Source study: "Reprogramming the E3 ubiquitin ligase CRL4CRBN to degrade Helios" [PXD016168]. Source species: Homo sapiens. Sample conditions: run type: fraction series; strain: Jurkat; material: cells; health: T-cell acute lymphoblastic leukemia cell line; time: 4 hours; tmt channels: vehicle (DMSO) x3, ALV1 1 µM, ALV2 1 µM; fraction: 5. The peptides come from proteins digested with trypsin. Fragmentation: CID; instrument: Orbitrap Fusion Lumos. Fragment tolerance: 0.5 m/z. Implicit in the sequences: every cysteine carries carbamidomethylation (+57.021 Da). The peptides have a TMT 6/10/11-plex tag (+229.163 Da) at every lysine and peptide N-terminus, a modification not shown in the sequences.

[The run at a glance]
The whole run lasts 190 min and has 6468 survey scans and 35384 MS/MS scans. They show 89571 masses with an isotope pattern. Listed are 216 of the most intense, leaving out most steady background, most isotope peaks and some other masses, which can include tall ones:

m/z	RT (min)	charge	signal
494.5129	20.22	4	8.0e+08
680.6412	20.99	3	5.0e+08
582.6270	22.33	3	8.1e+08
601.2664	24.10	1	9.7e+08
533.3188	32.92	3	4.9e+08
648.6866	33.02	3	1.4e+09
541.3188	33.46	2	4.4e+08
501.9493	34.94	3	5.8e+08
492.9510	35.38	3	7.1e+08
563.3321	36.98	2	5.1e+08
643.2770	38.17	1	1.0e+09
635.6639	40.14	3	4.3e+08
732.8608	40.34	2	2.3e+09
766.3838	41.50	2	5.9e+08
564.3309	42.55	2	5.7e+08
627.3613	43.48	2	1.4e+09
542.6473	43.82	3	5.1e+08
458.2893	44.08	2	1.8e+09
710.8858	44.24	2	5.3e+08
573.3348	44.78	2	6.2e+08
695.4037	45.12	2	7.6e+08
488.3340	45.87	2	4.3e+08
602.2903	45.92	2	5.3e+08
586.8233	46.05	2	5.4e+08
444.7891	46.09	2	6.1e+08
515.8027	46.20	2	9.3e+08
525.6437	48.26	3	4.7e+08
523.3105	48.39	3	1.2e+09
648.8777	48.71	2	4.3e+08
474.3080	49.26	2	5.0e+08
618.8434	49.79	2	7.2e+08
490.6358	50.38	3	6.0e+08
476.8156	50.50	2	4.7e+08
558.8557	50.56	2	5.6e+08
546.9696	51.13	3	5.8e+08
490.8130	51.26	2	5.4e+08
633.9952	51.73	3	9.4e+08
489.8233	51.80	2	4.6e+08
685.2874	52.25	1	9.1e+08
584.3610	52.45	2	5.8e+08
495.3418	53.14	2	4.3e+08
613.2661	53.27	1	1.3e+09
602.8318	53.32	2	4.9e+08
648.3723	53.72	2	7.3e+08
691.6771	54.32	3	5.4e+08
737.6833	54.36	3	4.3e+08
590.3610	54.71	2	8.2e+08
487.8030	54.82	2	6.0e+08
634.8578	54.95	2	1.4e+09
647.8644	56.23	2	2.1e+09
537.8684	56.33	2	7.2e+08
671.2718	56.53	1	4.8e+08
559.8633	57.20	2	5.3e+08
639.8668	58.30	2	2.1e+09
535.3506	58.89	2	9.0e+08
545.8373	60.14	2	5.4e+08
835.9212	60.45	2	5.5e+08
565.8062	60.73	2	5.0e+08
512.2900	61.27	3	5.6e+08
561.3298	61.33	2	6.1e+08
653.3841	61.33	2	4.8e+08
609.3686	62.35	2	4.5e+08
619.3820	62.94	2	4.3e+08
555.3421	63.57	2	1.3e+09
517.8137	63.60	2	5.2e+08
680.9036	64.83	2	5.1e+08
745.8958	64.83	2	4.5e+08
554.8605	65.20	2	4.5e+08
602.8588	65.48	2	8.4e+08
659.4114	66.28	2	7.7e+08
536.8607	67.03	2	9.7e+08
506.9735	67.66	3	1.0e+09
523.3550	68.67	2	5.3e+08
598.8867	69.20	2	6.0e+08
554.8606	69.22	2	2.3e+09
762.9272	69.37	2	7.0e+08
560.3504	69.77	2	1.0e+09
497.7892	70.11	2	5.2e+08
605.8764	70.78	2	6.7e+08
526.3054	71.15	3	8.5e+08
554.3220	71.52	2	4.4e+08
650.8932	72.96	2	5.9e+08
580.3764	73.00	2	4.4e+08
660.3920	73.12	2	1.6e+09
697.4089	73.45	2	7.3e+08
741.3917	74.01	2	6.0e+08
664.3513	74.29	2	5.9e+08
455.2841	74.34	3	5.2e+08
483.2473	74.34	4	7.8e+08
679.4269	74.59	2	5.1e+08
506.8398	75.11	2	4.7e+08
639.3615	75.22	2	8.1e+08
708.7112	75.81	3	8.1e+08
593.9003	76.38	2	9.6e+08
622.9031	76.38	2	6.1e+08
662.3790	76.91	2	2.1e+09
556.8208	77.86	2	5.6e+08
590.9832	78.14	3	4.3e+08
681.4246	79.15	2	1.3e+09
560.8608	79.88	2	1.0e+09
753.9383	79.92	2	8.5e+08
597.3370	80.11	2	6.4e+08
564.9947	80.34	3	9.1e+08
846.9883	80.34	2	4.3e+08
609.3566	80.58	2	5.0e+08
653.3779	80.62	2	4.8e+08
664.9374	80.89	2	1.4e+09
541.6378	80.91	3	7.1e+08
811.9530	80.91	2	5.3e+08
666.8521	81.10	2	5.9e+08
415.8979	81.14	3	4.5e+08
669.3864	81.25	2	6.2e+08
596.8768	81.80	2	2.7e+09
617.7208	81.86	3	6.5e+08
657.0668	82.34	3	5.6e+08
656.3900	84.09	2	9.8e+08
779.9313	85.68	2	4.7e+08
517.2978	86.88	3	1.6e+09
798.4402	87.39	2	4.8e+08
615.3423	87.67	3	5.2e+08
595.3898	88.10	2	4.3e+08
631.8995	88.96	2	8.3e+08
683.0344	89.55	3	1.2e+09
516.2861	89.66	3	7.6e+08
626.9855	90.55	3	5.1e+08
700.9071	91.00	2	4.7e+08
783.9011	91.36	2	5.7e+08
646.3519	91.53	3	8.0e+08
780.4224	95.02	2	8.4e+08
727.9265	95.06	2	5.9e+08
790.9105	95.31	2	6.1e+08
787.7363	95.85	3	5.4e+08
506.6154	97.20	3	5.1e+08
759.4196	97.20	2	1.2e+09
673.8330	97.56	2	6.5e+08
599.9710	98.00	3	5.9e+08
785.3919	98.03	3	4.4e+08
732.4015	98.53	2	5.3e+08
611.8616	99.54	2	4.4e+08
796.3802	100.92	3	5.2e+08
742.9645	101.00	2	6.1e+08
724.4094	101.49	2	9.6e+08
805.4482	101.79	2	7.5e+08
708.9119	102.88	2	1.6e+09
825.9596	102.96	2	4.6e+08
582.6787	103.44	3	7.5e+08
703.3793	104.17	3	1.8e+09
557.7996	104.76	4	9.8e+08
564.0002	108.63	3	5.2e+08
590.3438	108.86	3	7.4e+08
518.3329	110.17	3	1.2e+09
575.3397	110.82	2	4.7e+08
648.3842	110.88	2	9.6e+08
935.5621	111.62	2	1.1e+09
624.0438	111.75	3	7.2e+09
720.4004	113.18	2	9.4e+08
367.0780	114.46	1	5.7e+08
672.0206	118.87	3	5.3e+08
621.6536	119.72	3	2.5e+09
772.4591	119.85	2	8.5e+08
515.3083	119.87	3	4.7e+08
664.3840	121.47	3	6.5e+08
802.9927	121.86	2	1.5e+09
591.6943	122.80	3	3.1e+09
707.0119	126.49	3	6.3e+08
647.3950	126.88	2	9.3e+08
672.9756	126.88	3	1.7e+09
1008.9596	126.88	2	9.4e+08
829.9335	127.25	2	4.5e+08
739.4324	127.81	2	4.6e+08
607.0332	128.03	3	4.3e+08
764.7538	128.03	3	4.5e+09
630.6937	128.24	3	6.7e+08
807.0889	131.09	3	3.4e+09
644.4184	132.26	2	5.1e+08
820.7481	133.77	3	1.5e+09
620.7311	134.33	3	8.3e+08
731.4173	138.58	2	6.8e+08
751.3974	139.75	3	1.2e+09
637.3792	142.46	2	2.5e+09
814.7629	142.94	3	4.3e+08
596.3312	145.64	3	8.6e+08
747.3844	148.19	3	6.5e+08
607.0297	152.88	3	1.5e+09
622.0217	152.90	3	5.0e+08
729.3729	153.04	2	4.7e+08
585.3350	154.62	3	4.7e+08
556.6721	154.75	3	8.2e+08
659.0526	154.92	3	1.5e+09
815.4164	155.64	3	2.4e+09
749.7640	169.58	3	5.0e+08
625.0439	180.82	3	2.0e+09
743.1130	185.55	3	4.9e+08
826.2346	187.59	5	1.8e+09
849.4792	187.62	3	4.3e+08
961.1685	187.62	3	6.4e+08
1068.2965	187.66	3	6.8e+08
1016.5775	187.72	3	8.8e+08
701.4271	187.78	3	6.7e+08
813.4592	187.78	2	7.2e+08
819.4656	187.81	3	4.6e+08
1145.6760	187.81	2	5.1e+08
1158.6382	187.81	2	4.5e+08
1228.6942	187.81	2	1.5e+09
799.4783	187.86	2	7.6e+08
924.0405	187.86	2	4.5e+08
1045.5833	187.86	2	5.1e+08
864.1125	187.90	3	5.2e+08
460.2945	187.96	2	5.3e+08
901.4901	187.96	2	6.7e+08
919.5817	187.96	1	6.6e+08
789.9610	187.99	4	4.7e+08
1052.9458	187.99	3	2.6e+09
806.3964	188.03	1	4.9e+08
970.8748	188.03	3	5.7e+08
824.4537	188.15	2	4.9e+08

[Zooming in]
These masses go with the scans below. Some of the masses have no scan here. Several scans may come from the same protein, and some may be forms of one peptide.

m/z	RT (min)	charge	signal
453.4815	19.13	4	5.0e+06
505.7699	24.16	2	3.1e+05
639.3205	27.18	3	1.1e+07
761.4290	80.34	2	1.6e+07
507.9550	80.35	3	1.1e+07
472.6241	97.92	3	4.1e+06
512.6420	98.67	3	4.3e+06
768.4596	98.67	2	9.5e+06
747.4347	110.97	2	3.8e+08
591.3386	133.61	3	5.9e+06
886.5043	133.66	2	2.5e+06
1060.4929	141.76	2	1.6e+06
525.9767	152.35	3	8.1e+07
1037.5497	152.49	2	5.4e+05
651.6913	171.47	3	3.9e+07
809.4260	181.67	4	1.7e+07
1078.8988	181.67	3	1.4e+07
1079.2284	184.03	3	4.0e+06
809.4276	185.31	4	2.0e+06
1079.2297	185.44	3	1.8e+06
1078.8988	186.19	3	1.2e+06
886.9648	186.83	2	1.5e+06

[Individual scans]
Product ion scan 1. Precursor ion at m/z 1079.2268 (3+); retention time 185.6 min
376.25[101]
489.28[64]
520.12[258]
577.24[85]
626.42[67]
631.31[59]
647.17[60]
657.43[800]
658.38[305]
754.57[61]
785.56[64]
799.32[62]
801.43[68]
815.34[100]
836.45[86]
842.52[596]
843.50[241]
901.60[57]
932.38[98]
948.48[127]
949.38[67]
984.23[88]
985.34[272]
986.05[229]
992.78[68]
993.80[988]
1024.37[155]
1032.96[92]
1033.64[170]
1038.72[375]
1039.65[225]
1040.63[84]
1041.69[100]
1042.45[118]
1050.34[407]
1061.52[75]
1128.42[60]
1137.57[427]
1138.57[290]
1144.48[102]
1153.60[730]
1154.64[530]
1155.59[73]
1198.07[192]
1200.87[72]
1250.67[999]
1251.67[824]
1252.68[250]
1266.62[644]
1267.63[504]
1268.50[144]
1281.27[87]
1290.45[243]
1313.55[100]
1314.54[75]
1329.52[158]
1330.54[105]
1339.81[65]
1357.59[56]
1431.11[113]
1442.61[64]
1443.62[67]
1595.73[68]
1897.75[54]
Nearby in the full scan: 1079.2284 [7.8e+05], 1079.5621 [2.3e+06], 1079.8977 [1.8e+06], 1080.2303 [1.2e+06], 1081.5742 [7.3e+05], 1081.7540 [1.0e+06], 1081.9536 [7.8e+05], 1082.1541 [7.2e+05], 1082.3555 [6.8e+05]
Top hit: TEFTQGMILPTM[+15.9949]N[+0.9840]GESVDPVGQPALK - probable, 85% / other - outside chance, 15%
Peak assignments: [(376.25, "y(1)"), (489.28, "y(2)"), (520.12, "y(8)^2"), (577.24, "y(9)^2"), (657.43, "y(4)"), (658.38, "y(4) iso1"), (754.57, "y(13)-H2O^2"), (785.56, "y(5)"), (836.45, "b(5)"), (842.52, "y(6)"), (843.50, "y(6) iso1"), (992.78, "b(16)^2"), (993.80, "y(17)^2"), (1024.37, "b(7)"), (1032.96, "b(17)-H2O^2"), (1038.72, "y(8)"), (1039.65, "y(8) iso1"), (1042.45, "b(17)^2"), (1050.34, "y(18)^2"), (1137.57, "b(8)"), (1138.57, "b(8) iso1"), (1153.60, "y(9)"), (1154.64, "y(9) iso1"), (1198.07, "b(20)^2"), (1200.87, "y(21)^2"), (1250.67, "b(9)"), (1251.67, "b(9) iso1"), (1252.68, "y(10)"), (1281.27, "b(22)-H2O^2"), (1290.45, "b(22)^2"), (1329.52, "b(23)-H2O^2"), (1339.81, "y(11)"), (1431.11, "b(25)^2"), (1595.73, "b(12)")]

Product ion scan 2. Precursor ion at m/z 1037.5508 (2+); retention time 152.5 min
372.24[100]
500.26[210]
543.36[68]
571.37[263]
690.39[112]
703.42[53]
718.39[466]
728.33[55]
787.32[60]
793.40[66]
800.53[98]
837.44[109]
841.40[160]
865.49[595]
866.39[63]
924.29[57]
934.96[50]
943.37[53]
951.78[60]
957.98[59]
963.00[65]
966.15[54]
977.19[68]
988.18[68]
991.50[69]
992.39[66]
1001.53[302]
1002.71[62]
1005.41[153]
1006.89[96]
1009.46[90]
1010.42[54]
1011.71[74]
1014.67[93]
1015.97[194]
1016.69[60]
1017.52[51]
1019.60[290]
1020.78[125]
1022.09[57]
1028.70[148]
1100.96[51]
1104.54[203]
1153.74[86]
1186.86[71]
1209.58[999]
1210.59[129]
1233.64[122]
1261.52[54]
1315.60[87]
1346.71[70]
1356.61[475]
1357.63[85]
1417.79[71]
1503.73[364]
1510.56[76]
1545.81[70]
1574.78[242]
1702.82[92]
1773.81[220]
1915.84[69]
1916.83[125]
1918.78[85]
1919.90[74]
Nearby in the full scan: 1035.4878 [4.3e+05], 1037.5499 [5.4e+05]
Top hit: AAQAFFPAAELAQAGPER - secure, 99%
Peak assignments: [(372.24, "b(2)"), (500.26, "b(3)"), (543.36, "a(4)"), (571.37, "b(4)"), (690.39, "a(5)"), (718.39, "b(5)"), (728.33, "y(7)"), (837.44, "a(6)"), (841.40, "y(8)"), (865.49, "b(6)"), (866.39, "b(6) iso1"), (1005.41, "a(8)"), (1028.70, "parent-H2O^2"), (1104.54, "b(9)"), (1209.58, "y(12)"), (1210.59, "y(12) iso1"), (1233.64, "b(10)"), (1346.71, "b(11)"), (1356.61, "y(13)"), (1357.63, "y(13) iso1"), (1417.79, "b(12)"), (1503.73, "y(14)"), (1545.81, "b(13)"), (1574.78, "y(15)"), (1702.82, "y(16)"), (1773.81, "y(17)")]

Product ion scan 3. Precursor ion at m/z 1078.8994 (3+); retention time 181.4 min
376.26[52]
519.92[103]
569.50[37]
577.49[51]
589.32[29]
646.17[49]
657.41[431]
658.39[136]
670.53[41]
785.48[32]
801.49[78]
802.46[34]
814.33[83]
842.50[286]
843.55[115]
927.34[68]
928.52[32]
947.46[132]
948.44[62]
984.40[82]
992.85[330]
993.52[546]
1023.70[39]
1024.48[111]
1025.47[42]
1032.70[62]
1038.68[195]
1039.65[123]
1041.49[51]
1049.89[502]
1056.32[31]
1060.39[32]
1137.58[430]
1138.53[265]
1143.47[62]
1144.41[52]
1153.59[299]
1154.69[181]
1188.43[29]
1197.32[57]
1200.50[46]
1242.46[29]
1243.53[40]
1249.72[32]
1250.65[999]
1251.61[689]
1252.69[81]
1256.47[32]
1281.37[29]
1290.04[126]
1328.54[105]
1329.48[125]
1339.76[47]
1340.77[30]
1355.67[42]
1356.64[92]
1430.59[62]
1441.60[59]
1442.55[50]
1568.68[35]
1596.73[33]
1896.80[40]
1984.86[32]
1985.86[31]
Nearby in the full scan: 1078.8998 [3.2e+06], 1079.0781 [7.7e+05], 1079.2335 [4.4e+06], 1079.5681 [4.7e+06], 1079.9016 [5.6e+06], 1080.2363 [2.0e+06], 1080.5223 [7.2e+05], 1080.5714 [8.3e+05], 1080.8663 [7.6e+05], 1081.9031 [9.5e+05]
Against scan 1, the neutral mass is about 0.98 Da lighter. The peaks in common include scan 1's y(6), y(8), y(8)^2, y(9), y(9)^2, y(10), y(11) and y(18)^2.
Top hit: TEFTQGMILPTM[+15.9949]NGESVDPVGQPALK - probable, 90%
Peak assignments: [(376.26, "y(1)"), (519.92, "y(8)^2"), (577.49, "y(9)^2"), (589.32, "b(3)-H2O"), (657.41, "y(4)"), (658.39, "y(4) iso1"), (670.53, "y(11)^2"), (785.48, "y(5)"), (842.50, "y(6)"), (843.55, "y(6) iso1"), (984.40, "y(17)-NH3^2 or y(17)-H2O^2"), (992.85, "y(17)^2"), (1024.48, "b(7)"), (1025.47, "b(7) iso1"), (1032.70, "b(17)-H2O^2"), (1038.68, "y(8)"), (1039.65, "y(8) iso1"), (1041.49, "b(17)^2"), (1049.89, "y(18)^2"), (1137.58, "b(8)"), (1138.53, "b(8) iso1"), (1153.59, "y(9)"), (1154.69, "y(9) iso1"), (1197.32, "b(20)^2"), (1250.65, "b(9)"), (1251.61, "b(9) iso1"), (1252.69, "y(10)"), (1290.04, "b(22)^2"), (1329.48, "b(23)-H2O^2 or b(23)-NH3^2"), (1339.76, "y(11)"), (1340.77, "y(11) iso1"), (1984.86, "y(17)"), (1985.86, "y(17) iso1")]

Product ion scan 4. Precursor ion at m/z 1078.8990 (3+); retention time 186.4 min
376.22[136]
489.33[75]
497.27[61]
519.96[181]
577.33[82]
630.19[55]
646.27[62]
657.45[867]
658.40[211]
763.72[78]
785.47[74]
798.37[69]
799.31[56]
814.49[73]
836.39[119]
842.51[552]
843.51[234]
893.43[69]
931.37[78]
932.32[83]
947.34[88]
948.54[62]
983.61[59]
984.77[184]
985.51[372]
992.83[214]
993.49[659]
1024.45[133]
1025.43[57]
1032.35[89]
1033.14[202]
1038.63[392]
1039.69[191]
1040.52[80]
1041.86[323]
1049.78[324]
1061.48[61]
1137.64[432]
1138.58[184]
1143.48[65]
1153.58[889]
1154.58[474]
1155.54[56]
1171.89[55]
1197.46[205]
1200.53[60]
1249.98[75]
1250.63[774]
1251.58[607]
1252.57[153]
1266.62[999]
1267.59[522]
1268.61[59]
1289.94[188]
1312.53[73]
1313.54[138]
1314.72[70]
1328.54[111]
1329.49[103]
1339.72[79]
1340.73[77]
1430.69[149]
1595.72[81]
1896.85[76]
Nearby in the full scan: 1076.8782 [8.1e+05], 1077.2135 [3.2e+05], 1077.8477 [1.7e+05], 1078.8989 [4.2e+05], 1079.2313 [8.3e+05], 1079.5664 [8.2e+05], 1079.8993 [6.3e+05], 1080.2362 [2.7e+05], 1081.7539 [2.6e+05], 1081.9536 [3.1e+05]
The same precursor as scan 3, but 5 min later. The peaks in common include that scan's y(5), y(6), y(8), y(8)^2, y(9), y(9)^2, y(11) and y(18)^2.
Top hit: TEFTQGMILPTM[+15.9949]NGESVDPVGQPALK - secure, 98%
Peak assignments: [(376.22, "y(1)"), (489.33, "y(2)"), (519.96, "y(8)^2"), (577.33, "y(9)^2"), (657.45, "y(4)"), (658.40, "y(4) iso1"), (763.72, "y(13)^2"), (785.47, "y(5)"), (798.37, "b(12)^2"), (836.39, "b(5)"), (842.51, "y(6)"), (843.51, "y(6) iso1"), (893.43, "b(6)"), (993.49, "y(17)^2"), (1024.45, "b(7)"), (1025.43, "b(7) iso1"), (1032.35, "b(17)-H2O^2"), (1038.63, "y(8)"), (1039.69, "y(8) iso1"), (1041.86, "b(17)^2"), (1049.78, "y(18)^2"), (1137.64, "b(8)"), (1138.58, "b(8) iso1"), (1153.58, "y(9)"), (1154.58, "y(9) iso1"), (1171.89, "y(20)^2"), (1197.46, "b(20)^2"), (1250.63, "b(9)"), (1251.58, "b(9) iso1"), (1289.94, "b(22)^2"), (1339.72, "y(11)"), (1340.73, "y(11) iso1"), (1430.69, "b(11)-H2O or b(25)^2"), (1595.72, "b(12)")]

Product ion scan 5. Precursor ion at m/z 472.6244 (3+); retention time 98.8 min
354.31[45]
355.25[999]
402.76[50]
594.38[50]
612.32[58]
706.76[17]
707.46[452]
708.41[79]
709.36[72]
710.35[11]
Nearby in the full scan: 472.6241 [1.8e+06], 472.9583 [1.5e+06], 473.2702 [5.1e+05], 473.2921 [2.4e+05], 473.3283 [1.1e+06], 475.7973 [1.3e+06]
Top hit: IPPGIPPGVPSR - probable, 90%
Peak assignments: [(354.31, "b(5)^2"), (355.25, "y(7)^2"), (594.38, "b(4)"), (612.32, "y(6)"), (707.46, "b(5)"), (708.41, "b(5) iso1")]

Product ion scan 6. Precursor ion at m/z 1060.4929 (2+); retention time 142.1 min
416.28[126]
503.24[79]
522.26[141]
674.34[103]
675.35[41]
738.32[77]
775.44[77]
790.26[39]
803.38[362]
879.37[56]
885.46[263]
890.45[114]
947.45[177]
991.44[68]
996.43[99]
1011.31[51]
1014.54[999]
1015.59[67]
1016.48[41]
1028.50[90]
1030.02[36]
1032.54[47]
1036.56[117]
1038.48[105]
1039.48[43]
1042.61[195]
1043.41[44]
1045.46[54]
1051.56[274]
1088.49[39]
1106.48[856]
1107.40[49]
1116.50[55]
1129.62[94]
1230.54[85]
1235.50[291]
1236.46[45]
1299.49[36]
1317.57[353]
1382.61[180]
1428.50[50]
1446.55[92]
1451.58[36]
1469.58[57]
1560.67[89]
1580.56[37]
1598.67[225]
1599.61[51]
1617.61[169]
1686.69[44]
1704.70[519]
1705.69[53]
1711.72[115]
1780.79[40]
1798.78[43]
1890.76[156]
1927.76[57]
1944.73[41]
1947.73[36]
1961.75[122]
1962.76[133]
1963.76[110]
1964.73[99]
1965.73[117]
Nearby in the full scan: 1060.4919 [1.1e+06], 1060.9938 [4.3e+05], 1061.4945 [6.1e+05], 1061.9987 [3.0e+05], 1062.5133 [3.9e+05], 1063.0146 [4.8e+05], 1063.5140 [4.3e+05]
Top hit: WSGNESTDEFSELSFR - secure, 99%
Peak assignments: [(416.28, "b(1)"), (503.24, "b(2)"), (522.26, "y(4)"), (674.34, "b(4)"), (675.35, "b(4) iso1"), (738.32, "y(6)"), (775.44, "a(5)"), (803.38, "b(5)"), (885.46, "y(7)"), (890.45, "b(6)"), (991.44, "b(7)"), (996.43, "y(8)-H2O"), (1014.54, "y(8)"), (1015.59, "y(8) iso1"), (1051.56, "parent-H2O^2"), (1088.49, "b(8)-H2O"), (1106.48, "b(8)"), (1107.40, "b(8) iso1"), (1129.62, "y(9)"), (1230.54, "y(10)"), (1235.50, "b(9)"), (1236.46, "b(9) iso1"), (1299.49, "y(11)-H2O"), (1317.57, "y(11)"), (1382.61, "b(10)"), (1428.50, "y(12)-H2O"), (1446.55, "y(12)"), (1451.58, "b(11)-H2O"), (1469.58, "b(11)"), (1560.67, "y(13)"), (1580.56, "b(12)-H2O"), (1598.67, "b(12)"), (1617.61, "y(14)"), (1686.69, "y(15)-H2O"), (1704.70, "y(15)"), (1705.69, "y(15) iso1"), (1711.72, "b(13)"), (1780.79, "b(14)-H2O"), (1798.78, "b(14)"), (1927.76, "b(15)-H2O")]

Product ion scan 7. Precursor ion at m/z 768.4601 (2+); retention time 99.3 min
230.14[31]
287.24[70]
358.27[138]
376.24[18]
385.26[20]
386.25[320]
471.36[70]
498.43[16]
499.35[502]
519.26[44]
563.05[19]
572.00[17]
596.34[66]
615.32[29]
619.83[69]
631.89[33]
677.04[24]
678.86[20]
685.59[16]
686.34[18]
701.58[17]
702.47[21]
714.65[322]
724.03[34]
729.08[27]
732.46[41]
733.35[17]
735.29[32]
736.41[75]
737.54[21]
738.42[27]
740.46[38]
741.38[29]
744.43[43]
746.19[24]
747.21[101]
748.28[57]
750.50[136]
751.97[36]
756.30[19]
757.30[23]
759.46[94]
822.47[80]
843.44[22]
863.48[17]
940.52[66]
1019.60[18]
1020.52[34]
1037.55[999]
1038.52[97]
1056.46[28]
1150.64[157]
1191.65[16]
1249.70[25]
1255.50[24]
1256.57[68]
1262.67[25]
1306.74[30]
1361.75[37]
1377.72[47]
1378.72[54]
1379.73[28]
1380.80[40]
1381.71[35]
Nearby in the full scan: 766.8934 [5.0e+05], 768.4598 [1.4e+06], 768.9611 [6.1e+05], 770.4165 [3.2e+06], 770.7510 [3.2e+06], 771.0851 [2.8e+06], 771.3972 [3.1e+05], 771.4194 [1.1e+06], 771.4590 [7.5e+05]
Top hit: GVIPPEVGNVAVR - secure, 99%
Peak assignments: [(287.24, "b(1)"), (358.27, "a(2)"), (386.25, "b(2)"), (471.36, "a(3)"), (499.35, "b(3)"), (519.26, "y(10)^2"), (596.34, "b(4)"), (615.32, "y(6)"), (714.65, "y(7)"), (759.46, "parent-H2O^2"), (822.47, "b(6)"), (843.44, "y(8)"), (940.52, "y(9)"), (1019.60, "y(10)-H2O"), (1020.52, "y(10)-NH3"), (1037.55, "y(10)"), (1038.52, "y(10) iso1"), (1150.64, "y(11)"), (1191.65, "b(10)"), (1249.70, "y(12)"), (1262.67, "b(11)"), (1361.75, "b(12)")]

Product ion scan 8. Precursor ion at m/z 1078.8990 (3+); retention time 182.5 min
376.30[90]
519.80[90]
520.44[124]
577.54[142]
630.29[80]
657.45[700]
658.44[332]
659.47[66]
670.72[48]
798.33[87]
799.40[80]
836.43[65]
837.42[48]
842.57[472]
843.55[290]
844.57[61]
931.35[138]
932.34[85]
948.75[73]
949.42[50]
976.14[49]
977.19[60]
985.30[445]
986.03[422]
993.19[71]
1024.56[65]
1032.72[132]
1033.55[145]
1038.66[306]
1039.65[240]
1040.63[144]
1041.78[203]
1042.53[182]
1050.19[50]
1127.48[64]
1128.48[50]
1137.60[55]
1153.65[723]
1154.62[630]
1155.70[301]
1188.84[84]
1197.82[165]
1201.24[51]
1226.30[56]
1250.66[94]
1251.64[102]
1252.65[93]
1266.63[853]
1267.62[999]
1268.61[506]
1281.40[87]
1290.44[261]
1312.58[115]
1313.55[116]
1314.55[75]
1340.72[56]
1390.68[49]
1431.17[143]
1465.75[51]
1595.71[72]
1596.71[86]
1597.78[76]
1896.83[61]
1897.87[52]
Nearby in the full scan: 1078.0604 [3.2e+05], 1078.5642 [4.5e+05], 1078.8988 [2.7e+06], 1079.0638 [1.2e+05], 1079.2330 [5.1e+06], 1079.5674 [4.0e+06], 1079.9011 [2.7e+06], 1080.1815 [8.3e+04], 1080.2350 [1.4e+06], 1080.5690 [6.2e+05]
Same precursor as scan 4, but 4 min earlier. A modification may sit on another residue here, which would move the fragments between the two sites. Recurring here: that scan's b(5), b(12), y(1), y(4), y(6), y(8), y(8)^2 and y(9).
Top hit: TEFTQGM[+15.9949]ILPTMNGESVDPVGQPALK - favoured, 65% / TEFTQGMILPTM[+15.9949]NGESVDPVGQPALK - outside chance, 30%
Too few site-determining ions to place the modification firmly.
Peak assignments for the first candidate: [(376.30, "y(1)"), (519.80, "y(8)^2"), (577.54, "y(9)^2 or b(8)^2"), (657.45, "y(4)"), (658.44, "y(4) iso1"), (836.43, "b(5)"), (842.57, "y(6)"), (843.55, "y(6) iso1"), (948.75, "b(15)^2"), (976.14, "y(17)-H2O^2"), (985.30, "y(17)^2"), (1032.72, "b(17)-H2O^2 or y(18)-H2O^2"), (1038.66, "y(8)"), (1039.65, "y(8) iso1"), (1041.78, "y(18)^2 or b(17)^2"), (1153.65, "y(9)"), (1154.62, "y(9) iso1"), (1266.63, "b(9)"), (1595.71, "b(12)"), (1596.71, "b(12) iso1")]

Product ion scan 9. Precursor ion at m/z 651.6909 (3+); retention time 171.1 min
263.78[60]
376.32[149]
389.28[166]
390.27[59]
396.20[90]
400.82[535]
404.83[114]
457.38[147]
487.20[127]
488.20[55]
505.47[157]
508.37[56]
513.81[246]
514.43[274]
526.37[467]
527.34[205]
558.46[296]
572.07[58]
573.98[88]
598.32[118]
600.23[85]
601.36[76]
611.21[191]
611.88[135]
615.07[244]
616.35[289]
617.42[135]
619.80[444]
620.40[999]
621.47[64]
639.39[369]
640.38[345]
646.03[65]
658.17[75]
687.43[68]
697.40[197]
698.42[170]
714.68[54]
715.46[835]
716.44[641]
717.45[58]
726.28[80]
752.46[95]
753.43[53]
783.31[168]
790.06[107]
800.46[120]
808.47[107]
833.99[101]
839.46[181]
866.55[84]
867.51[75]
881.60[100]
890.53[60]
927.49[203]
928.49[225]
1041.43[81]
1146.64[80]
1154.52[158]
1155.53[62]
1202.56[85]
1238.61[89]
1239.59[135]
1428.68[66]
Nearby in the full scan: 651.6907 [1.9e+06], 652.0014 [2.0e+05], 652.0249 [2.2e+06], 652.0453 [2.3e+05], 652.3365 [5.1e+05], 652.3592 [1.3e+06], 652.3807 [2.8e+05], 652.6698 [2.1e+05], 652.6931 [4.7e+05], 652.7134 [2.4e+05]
Top hit: LWSVPDCNLLHTLR - secure, 99%
Peak assignments: [(263.78, "y(4)^2"), (389.28, "y(3)"), (390.27, "y(3) iso1"), (508.37, "y(4)-H2O"), (513.81, "y(8)^2"), (526.37, "y(4)"), (527.34, "y(4) iso1"), (598.32, "b(3)-H2O"), (616.35, "b(3)"), (617.42, "b(3) iso1"), (619.80, "y(10)^2"), (639.39, "y(5)"), (646.03, "parent-H2O^3"), (687.43, "a(4)"), (697.40, "b(4)-H2O"), (714.68, "b(10)^2"), (715.46, "b(4)"), (752.46, "y(6)"), (753.43, "y(6) iso1"), (783.31, "b(11)^2"), (866.55, "y(7)"), (927.49, "b(6)"), (1238.61, "y(10)")]

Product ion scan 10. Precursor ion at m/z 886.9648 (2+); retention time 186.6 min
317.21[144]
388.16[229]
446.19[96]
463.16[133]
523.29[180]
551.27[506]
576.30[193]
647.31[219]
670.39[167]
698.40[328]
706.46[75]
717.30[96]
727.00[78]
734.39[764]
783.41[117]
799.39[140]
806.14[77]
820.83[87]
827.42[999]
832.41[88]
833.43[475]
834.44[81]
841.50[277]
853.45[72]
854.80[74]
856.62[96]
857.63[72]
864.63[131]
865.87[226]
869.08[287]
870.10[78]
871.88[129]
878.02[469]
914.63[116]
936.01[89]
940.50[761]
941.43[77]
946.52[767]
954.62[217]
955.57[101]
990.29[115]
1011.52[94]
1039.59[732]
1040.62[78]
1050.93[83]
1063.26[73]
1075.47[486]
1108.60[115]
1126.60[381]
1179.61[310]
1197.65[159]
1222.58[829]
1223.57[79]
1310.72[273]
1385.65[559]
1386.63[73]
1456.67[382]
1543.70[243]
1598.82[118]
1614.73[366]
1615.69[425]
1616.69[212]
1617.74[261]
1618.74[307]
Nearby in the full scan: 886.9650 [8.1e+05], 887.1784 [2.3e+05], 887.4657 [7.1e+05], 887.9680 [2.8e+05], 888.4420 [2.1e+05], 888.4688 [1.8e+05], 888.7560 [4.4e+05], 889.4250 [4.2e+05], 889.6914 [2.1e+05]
Top hit: SAYFELVSALCQR - secure, 99%
Peak assignments: [(317.21, "b(1)"), (388.16, "b(2)"), (446.19, "y(3)-NH3"), (463.16, "y(3)"), (523.29, "a(3)"), (551.27, "b(3)"), (576.30, "y(4)"), (647.31, "y(5)"), (670.39, "a(4)"), (698.40, "b(4)"), (717.30, "y(6)-NH3"), (734.39, "y(6)"), (799.39, "a(5)"), (827.42, "b(5)"), (833.43, "y(7)"), (834.44, "y(7) iso1"), (878.02, "parent-H2O^2"), (940.50, "b(6)"), (941.43, "b(6) iso1"), (946.52, "y(8)"), (1011.52, "a(7)"), (1039.59, "b(7)"), (1040.62, "b(7) iso1"), (1075.47, "y(9)"), (1108.60, "b(8)-H2O"), (1126.60, "b(8)"), (1179.61, "b(9)-H2O"), (1197.65, "b(9)"), (1222.58, "y(10)"), (1223.57, "y(10) iso1"), (1310.72, "b(10)"), (1385.65, "y(11)"), (1386.63, "y(11) iso1"), (1456.67, "y(12)"), (1598.82, "b(12)")]

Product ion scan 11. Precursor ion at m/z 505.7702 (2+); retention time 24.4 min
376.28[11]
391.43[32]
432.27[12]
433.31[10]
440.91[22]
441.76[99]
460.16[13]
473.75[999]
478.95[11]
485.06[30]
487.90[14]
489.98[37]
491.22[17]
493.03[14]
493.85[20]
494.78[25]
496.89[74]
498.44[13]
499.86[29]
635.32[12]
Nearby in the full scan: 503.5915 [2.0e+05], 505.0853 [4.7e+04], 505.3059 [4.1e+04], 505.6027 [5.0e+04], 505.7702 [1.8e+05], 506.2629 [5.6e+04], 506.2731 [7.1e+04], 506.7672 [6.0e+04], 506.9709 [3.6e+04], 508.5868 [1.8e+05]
Top hit: unassigned

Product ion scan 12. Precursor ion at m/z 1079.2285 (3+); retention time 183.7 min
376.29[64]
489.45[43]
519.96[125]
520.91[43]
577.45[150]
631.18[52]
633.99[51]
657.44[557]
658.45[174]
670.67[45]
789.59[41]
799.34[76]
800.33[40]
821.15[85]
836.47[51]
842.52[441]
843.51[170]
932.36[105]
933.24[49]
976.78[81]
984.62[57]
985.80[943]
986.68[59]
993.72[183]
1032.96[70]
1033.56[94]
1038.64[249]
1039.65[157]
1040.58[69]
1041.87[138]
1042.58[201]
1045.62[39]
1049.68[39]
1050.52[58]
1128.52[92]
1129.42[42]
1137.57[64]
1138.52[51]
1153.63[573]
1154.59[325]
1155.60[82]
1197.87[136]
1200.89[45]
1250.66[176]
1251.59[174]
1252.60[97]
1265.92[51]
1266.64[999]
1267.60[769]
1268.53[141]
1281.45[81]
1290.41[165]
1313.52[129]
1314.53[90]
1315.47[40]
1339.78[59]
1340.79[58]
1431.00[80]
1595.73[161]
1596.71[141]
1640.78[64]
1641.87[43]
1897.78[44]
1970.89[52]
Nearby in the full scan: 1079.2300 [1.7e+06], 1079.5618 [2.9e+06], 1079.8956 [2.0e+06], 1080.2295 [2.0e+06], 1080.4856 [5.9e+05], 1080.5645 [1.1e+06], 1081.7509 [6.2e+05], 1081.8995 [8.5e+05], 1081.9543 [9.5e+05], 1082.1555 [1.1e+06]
Same precursor as scan 1, but 2 min earlier. A modification may sit on another residue here, which would move the fragments between the two sites. The peaks in common include that scan's y(2), y(4), y(6), y(8), y(8)^2, y(9), y(11) and y(21)^2.
Top hit: TEFTQGM[+15.9949]ILPTMN[+0.9840]GESVDPVGQPALK - favoured, 70% / TEFTQGMILPTM[+15.9949]N[+0.9840]GESVDPVGQPALK - outside chance, 5% / other - outside chance, 25%
Too few site-determining ions to place the modification firmly.
Peak assignments for the first candidate: [(376.29, "y(1)"), (489.45, "y(2)"), (519.96, "y(8)^2"), (577.45, "y(9)^2 or b(8)^2"), (657.44, "y(4)"), (658.45, "y(4) iso1"), (670.67, "y(11)^2"), (821.15, "y(14)^2"), (836.47, "b(5)"), (842.52, "y(6)"), (843.51, "y(6) iso1"), (976.78, "y(17)-H2O^2"), (985.80, "y(17)^2"), (1038.64, "y(8)"), (1039.65, "y(8) iso1"), (1041.87, "b(17)^2 or y(18)^2"), (1153.63, "y(9)"), (1154.59, "y(9) iso1"), (1197.87, "b(20)^2"), (1200.89, "y(21)^2"), (1266.64, "b(9)"), (1267.60, "b(9) iso1"), (1290.41, "b(22)^2"), (1339.78, "y(11)"), (1340.79, "y(11) iso1"), (1595.73, "b(12)"), (1596.71, "b(12) iso1"), (1640.78, "y(14)"), (1641.87, "y(14) iso1")]

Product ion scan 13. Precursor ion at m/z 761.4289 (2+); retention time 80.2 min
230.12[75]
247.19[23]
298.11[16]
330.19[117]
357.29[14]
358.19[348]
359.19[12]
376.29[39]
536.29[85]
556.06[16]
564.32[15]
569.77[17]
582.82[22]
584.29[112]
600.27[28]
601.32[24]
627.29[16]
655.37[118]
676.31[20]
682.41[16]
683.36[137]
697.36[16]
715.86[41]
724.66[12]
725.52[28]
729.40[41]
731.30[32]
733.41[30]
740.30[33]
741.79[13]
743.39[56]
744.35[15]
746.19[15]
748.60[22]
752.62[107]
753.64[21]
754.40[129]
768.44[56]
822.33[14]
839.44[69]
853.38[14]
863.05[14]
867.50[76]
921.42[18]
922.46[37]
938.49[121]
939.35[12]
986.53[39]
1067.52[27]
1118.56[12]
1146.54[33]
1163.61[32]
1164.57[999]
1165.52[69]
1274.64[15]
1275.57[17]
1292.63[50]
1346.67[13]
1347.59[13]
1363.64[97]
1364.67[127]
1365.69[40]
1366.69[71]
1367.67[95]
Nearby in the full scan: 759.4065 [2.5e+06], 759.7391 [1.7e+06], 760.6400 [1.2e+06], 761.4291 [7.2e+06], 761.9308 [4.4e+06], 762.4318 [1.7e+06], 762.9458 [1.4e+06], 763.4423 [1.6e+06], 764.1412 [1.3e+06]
Top hit: QPEAIAFCK - secure, 99%
Peak assignments: [(330.19, "a(1)"), (358.19, "b(1)"), (376.29, "y(1)"), (536.29, "y(2)"), (582.82, "y(8)^2"), (584.29, "b(3)"), (655.37, "b(4)"), (683.36, "y(3)"), (752.62, "parent-H2O^2"), (754.40, "y(4)"), (768.44, "b(5)"), (839.44, "b(6)"), (867.50, "y(5)"), (938.49, "y(6)"), (939.35, "y(6) iso1"), (986.53, "b(7)"), (1067.52, "y(7)"), (1146.54, "b(8)"), (1164.57, "y(8)"), (1165.52, "y(8) iso1")]

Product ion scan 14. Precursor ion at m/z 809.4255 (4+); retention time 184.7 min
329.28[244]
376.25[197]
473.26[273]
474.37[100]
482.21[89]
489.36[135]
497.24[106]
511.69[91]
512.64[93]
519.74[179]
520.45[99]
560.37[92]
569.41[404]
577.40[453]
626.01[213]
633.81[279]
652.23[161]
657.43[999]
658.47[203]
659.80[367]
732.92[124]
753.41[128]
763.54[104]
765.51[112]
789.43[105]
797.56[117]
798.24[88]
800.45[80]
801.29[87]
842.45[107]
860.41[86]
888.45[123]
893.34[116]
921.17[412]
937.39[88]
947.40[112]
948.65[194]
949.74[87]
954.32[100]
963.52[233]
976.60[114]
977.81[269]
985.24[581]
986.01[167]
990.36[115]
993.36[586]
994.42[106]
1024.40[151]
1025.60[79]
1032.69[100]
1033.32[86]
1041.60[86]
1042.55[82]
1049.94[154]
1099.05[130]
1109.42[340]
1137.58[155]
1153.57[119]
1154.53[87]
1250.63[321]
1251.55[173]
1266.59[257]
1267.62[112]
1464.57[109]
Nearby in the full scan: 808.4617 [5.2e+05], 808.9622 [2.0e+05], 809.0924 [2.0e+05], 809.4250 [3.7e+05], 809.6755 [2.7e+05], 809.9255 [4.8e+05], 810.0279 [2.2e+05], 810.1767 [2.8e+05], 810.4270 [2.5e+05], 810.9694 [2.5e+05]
Same neutral mass as scan 4, in a different charge state, but 2 min earlier. Recurring here: that scan's y(2), y(4), y(6), y(9), y(9)^2, y(13)^2, y(17)^2 and y(18)^2.
Top hit: TEFTQGMILPTM[+15.9949]NGESVDPVGQPALK - probable, 85% / other - outside chance, 15%
Peak assignments: [(329.28, "y(4)^2"), (376.25, "y(1)"), (489.36, "y(2)"), (560.37, "y(3)"), (569.41, "b(8)^2"), (577.40, "y(9)^2"), (657.43, "y(4)"), (658.47, "y(4) iso1"), (763.54, "y(13)^2"), (842.45, "y(6)"), (893.34, "b(6)"), (948.65, "b(15)^2"), (993.36, "y(17)^2"), (1024.40, "b(7)"), (1032.69, "b(17)-H2O^2"), (1041.60, "b(17)^2"), (1049.94, "y(18)^2"), (1099.05, "b(18)^2"), (1137.58, "b(8)"), (1153.57, "y(9)"), (1154.53, "y(9) iso1"), (1250.63, "b(9)"), (1251.55, "b(9) iso1")]

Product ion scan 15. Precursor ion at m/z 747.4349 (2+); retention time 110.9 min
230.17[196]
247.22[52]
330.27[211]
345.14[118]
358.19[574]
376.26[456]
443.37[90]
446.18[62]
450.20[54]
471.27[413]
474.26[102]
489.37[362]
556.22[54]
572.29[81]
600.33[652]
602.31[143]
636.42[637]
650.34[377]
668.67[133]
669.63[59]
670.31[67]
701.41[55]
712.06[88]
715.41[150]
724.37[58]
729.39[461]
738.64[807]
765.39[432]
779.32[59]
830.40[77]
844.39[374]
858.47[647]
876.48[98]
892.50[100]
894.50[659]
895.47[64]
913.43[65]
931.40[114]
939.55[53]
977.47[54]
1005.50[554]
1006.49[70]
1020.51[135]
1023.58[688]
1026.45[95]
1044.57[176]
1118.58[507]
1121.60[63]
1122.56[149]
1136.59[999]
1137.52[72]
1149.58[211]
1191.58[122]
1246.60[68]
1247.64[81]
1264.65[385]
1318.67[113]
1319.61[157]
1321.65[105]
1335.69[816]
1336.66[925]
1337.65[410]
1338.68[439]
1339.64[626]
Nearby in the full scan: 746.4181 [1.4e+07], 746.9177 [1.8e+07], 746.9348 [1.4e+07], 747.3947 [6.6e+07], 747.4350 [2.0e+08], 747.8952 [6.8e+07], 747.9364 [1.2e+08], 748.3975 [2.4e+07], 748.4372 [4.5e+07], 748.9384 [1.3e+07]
Top hit: QLEEEFLK - secure, 99%
Peak assignments: [(330.27, "a(1)"), (358.19, "b(1)"), (376.26, "y(1)"), (443.37, "a(2)"), (471.27, "b(2)"), (489.37, "y(2)"), (572.29, "a(3)"), (600.33, "b(3)"), (636.42, "y(3)"), (701.41, "a(4)"), (729.39, "b(4)"), (738.64, "parent-H2O^2"), (765.39, "y(4)"), (830.40, "a(5)"), (858.47, "b(5)"), (876.48, "y(5)-H2O"), (894.50, "y(5)"), (895.47, "y(5) iso1"), (977.47, "a(6)"), (1005.50, "b(6)"), (1023.58, "y(6)"), (1118.58, "b(7)"), (1136.59, "y(7)"), (1137.52, "y(7) iso1")]

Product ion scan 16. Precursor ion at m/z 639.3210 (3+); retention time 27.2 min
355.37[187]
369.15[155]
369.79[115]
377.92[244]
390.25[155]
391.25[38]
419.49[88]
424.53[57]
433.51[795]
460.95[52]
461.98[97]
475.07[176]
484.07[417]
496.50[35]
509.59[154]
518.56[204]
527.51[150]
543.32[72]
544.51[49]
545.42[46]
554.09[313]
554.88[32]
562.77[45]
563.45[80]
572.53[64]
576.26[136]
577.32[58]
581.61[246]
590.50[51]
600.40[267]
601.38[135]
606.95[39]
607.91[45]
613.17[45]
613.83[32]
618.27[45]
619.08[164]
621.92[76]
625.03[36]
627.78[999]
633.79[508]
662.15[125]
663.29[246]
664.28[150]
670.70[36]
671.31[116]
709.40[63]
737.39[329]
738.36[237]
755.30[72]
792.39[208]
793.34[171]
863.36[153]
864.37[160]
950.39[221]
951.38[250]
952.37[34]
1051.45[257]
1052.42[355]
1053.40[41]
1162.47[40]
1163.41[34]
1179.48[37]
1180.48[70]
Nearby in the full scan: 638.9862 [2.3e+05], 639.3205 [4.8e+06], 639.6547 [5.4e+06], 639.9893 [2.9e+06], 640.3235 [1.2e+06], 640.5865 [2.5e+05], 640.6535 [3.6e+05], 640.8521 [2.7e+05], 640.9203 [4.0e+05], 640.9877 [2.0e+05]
Top hit: ELAGHQTSAESWGTGR - secure, 99%
Peak assignments: [(369.15, "b(5)^2"), (390.25, "y(4)"), (391.25, "y(4) iso1"), (433.51, "b(6)^2"), (484.07, "b(7)^2"), (527.51, "b(8)^2"), (543.32, "b(3)"), (562.77, "b(9)^2"), (576.26, "y(5)"), (577.32, "y(5) iso1"), (590.50, "y(11)^2"), (600.40, "b(4)"), (601.38, "b(4) iso1"), (618.27, "b(10)-H2O^2"), (627.78, "b(10)^2"), (663.29, "y(6)"), (671.31, "b(11)^2"), (709.40, "a(5)"), (737.39, "b(5)"), (792.39, "y(7) or b(13)^2"), (863.36, "y(8)"), (950.39, "y(9)"), (1051.45, "y(10)"), (1162.47, "y(11)-NH3"), (1163.41, "y(11)-NH3 iso1"), (1179.48, "y(11)")]

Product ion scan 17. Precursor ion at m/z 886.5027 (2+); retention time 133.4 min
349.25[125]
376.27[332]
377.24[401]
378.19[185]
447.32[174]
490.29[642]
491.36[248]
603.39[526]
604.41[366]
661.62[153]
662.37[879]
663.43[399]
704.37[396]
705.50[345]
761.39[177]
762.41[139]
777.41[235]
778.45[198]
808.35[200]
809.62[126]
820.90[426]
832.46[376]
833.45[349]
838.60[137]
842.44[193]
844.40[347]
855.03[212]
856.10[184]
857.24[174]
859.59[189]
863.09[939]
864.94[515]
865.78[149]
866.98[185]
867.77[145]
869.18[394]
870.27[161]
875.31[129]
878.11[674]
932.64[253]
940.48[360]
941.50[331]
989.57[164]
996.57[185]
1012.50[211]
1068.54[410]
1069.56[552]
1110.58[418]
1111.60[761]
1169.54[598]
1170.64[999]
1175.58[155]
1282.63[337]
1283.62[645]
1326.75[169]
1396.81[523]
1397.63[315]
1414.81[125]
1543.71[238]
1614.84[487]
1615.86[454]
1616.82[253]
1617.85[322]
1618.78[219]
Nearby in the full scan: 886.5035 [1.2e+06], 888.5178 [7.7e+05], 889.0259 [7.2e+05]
Top hit: FLLTGAYDNTAK - secure, 99%
Peak assignments: [(349.25, "a(1)"), (376.27, "y(1)"), (377.24, "b(1)"), (447.32, "y(2)"), (490.29, "b(2)"), (491.36, "b(2) iso1"), (603.39, "b(3)"), (662.37, "y(4)"), (663.43, "y(4) iso1"), (704.37, "b(4)"), (761.39, "b(5)"), (777.41, "y(5)"), (832.46, "b(6)"), (940.48, "y(6)"), (1068.54, "y(8)"), (1110.58, "b(8)"), (1169.54, "y(9)"), (1282.63, "y(10)"), (1396.81, "b(11)"), (1397.63, "b(11) iso1")]

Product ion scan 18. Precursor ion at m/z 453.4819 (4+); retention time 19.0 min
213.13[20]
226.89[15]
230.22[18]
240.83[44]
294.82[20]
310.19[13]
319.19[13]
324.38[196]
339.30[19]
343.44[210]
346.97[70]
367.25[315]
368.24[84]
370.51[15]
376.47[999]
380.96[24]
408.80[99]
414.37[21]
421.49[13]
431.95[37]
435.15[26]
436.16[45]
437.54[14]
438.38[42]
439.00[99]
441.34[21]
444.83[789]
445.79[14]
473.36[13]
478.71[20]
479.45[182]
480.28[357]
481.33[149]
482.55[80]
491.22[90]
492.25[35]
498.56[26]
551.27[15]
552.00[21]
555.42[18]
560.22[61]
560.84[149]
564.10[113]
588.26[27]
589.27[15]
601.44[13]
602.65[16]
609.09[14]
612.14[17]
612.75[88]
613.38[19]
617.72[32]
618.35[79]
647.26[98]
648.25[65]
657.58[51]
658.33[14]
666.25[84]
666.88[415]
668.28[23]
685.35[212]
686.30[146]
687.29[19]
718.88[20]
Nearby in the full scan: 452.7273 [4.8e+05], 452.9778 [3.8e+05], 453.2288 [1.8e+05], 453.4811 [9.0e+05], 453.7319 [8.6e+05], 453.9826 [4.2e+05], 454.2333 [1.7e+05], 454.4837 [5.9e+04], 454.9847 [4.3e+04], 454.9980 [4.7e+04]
Top hit: HLPDYRDPPDGSGR - secure, 99%
Peak assignments: [(240.83, "b(2)^2"), (343.44, "y(7)^2"), (367.25, "b(1)"), (368.24, "b(1) iso1"), (376.47, "b(7)^3"), (408.80, "b(8)^3"), (444.83, "y(12)^3"), (478.71, "y(9)^2"), (480.28, "b(2)"), (481.33, "b(2) iso1"), (491.22, "y(5)"), (492.25, "y(5) iso1"), (564.10, "b(7)^2"), (588.26, "y(6)"), (612.75, "b(8)^2"), (617.72, "y(11)^2"), (666.25, "y(12)^2"), (668.28, "y(7)-NH3"), (685.35, "y(7)")]

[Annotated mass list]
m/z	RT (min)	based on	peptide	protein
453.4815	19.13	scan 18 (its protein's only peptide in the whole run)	HLPDYRDPPDGSGR	CDKN2AIPNL (rests on one peptide)
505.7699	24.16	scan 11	no label	-
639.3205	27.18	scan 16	ELAGHQTSAESWGTGR	RPL4
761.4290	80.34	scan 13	QPEAIAFCK	LTN1
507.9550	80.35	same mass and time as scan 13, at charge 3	QPEAIAFCK	LTN1
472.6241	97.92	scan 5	IPPGIPPGVPSR	DNM2
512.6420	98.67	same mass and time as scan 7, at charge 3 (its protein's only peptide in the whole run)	GVIPPEVGNVAVR	ENGASE (rests on one peptide)
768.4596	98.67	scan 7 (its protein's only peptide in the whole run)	GVIPPEVGNVAVR	ENGASE (rests on one peptide)
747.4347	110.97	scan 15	QLEEEFLK	PTPN7
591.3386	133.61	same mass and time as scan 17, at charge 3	FLLTGAYDNTAK	PRPF4
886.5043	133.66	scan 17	FLLTGAYDNTAK	PRPF4
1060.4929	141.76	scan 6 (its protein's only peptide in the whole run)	WSGNESTDEFSELSFR	LRCH4 (rests on one peptide)
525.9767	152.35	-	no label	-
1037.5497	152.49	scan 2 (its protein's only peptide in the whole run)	AAQAFFPAAELAQAGPER	SCRIB (rests on one peptide)
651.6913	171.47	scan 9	LWSVPDCNLLHTLR	PRPF4
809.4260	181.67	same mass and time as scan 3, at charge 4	TEFTQGMILPTM[+15.9949]NGESVDPVGQPALK	AHSA1
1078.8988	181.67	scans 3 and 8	TEFTQGMILPTM[+15.9949]NGESVDPVGQPALK	AHSA1
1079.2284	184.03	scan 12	TEFTQGM[+15.9949]ILPTMN[+0.9840]GESVDPVGQPALK (uncertain)	AHSA1, if the peptide is right
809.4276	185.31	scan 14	TEFTQGMILPTM[+15.9949]NGESVDPVGQPALK	AHSA1
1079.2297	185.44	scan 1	TEFTQGMILPTM[+15.9949]N[+0.9840]GESVDPVGQPALK	AHSA1
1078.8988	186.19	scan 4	TEFTQGMILPTM[+15.9949]NGESVDPVGQPALK	AHSA1
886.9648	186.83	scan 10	SAYFELVSALCQR	LTN1

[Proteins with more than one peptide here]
- Scans 9 and 17: 2 peptides of U4/U6 small nuclear ribonucleoprotein Prp4 (PRPF4, O43172). These scans cover residues 257-270 and 464-475 of its 522 residues.
- Scans 10 and 13: 2 peptides of E3 ubiquitin-protein ligase listerin (LTN1, O94822). These scans cover residues 179-187 and 273-285 of its 1766 residues.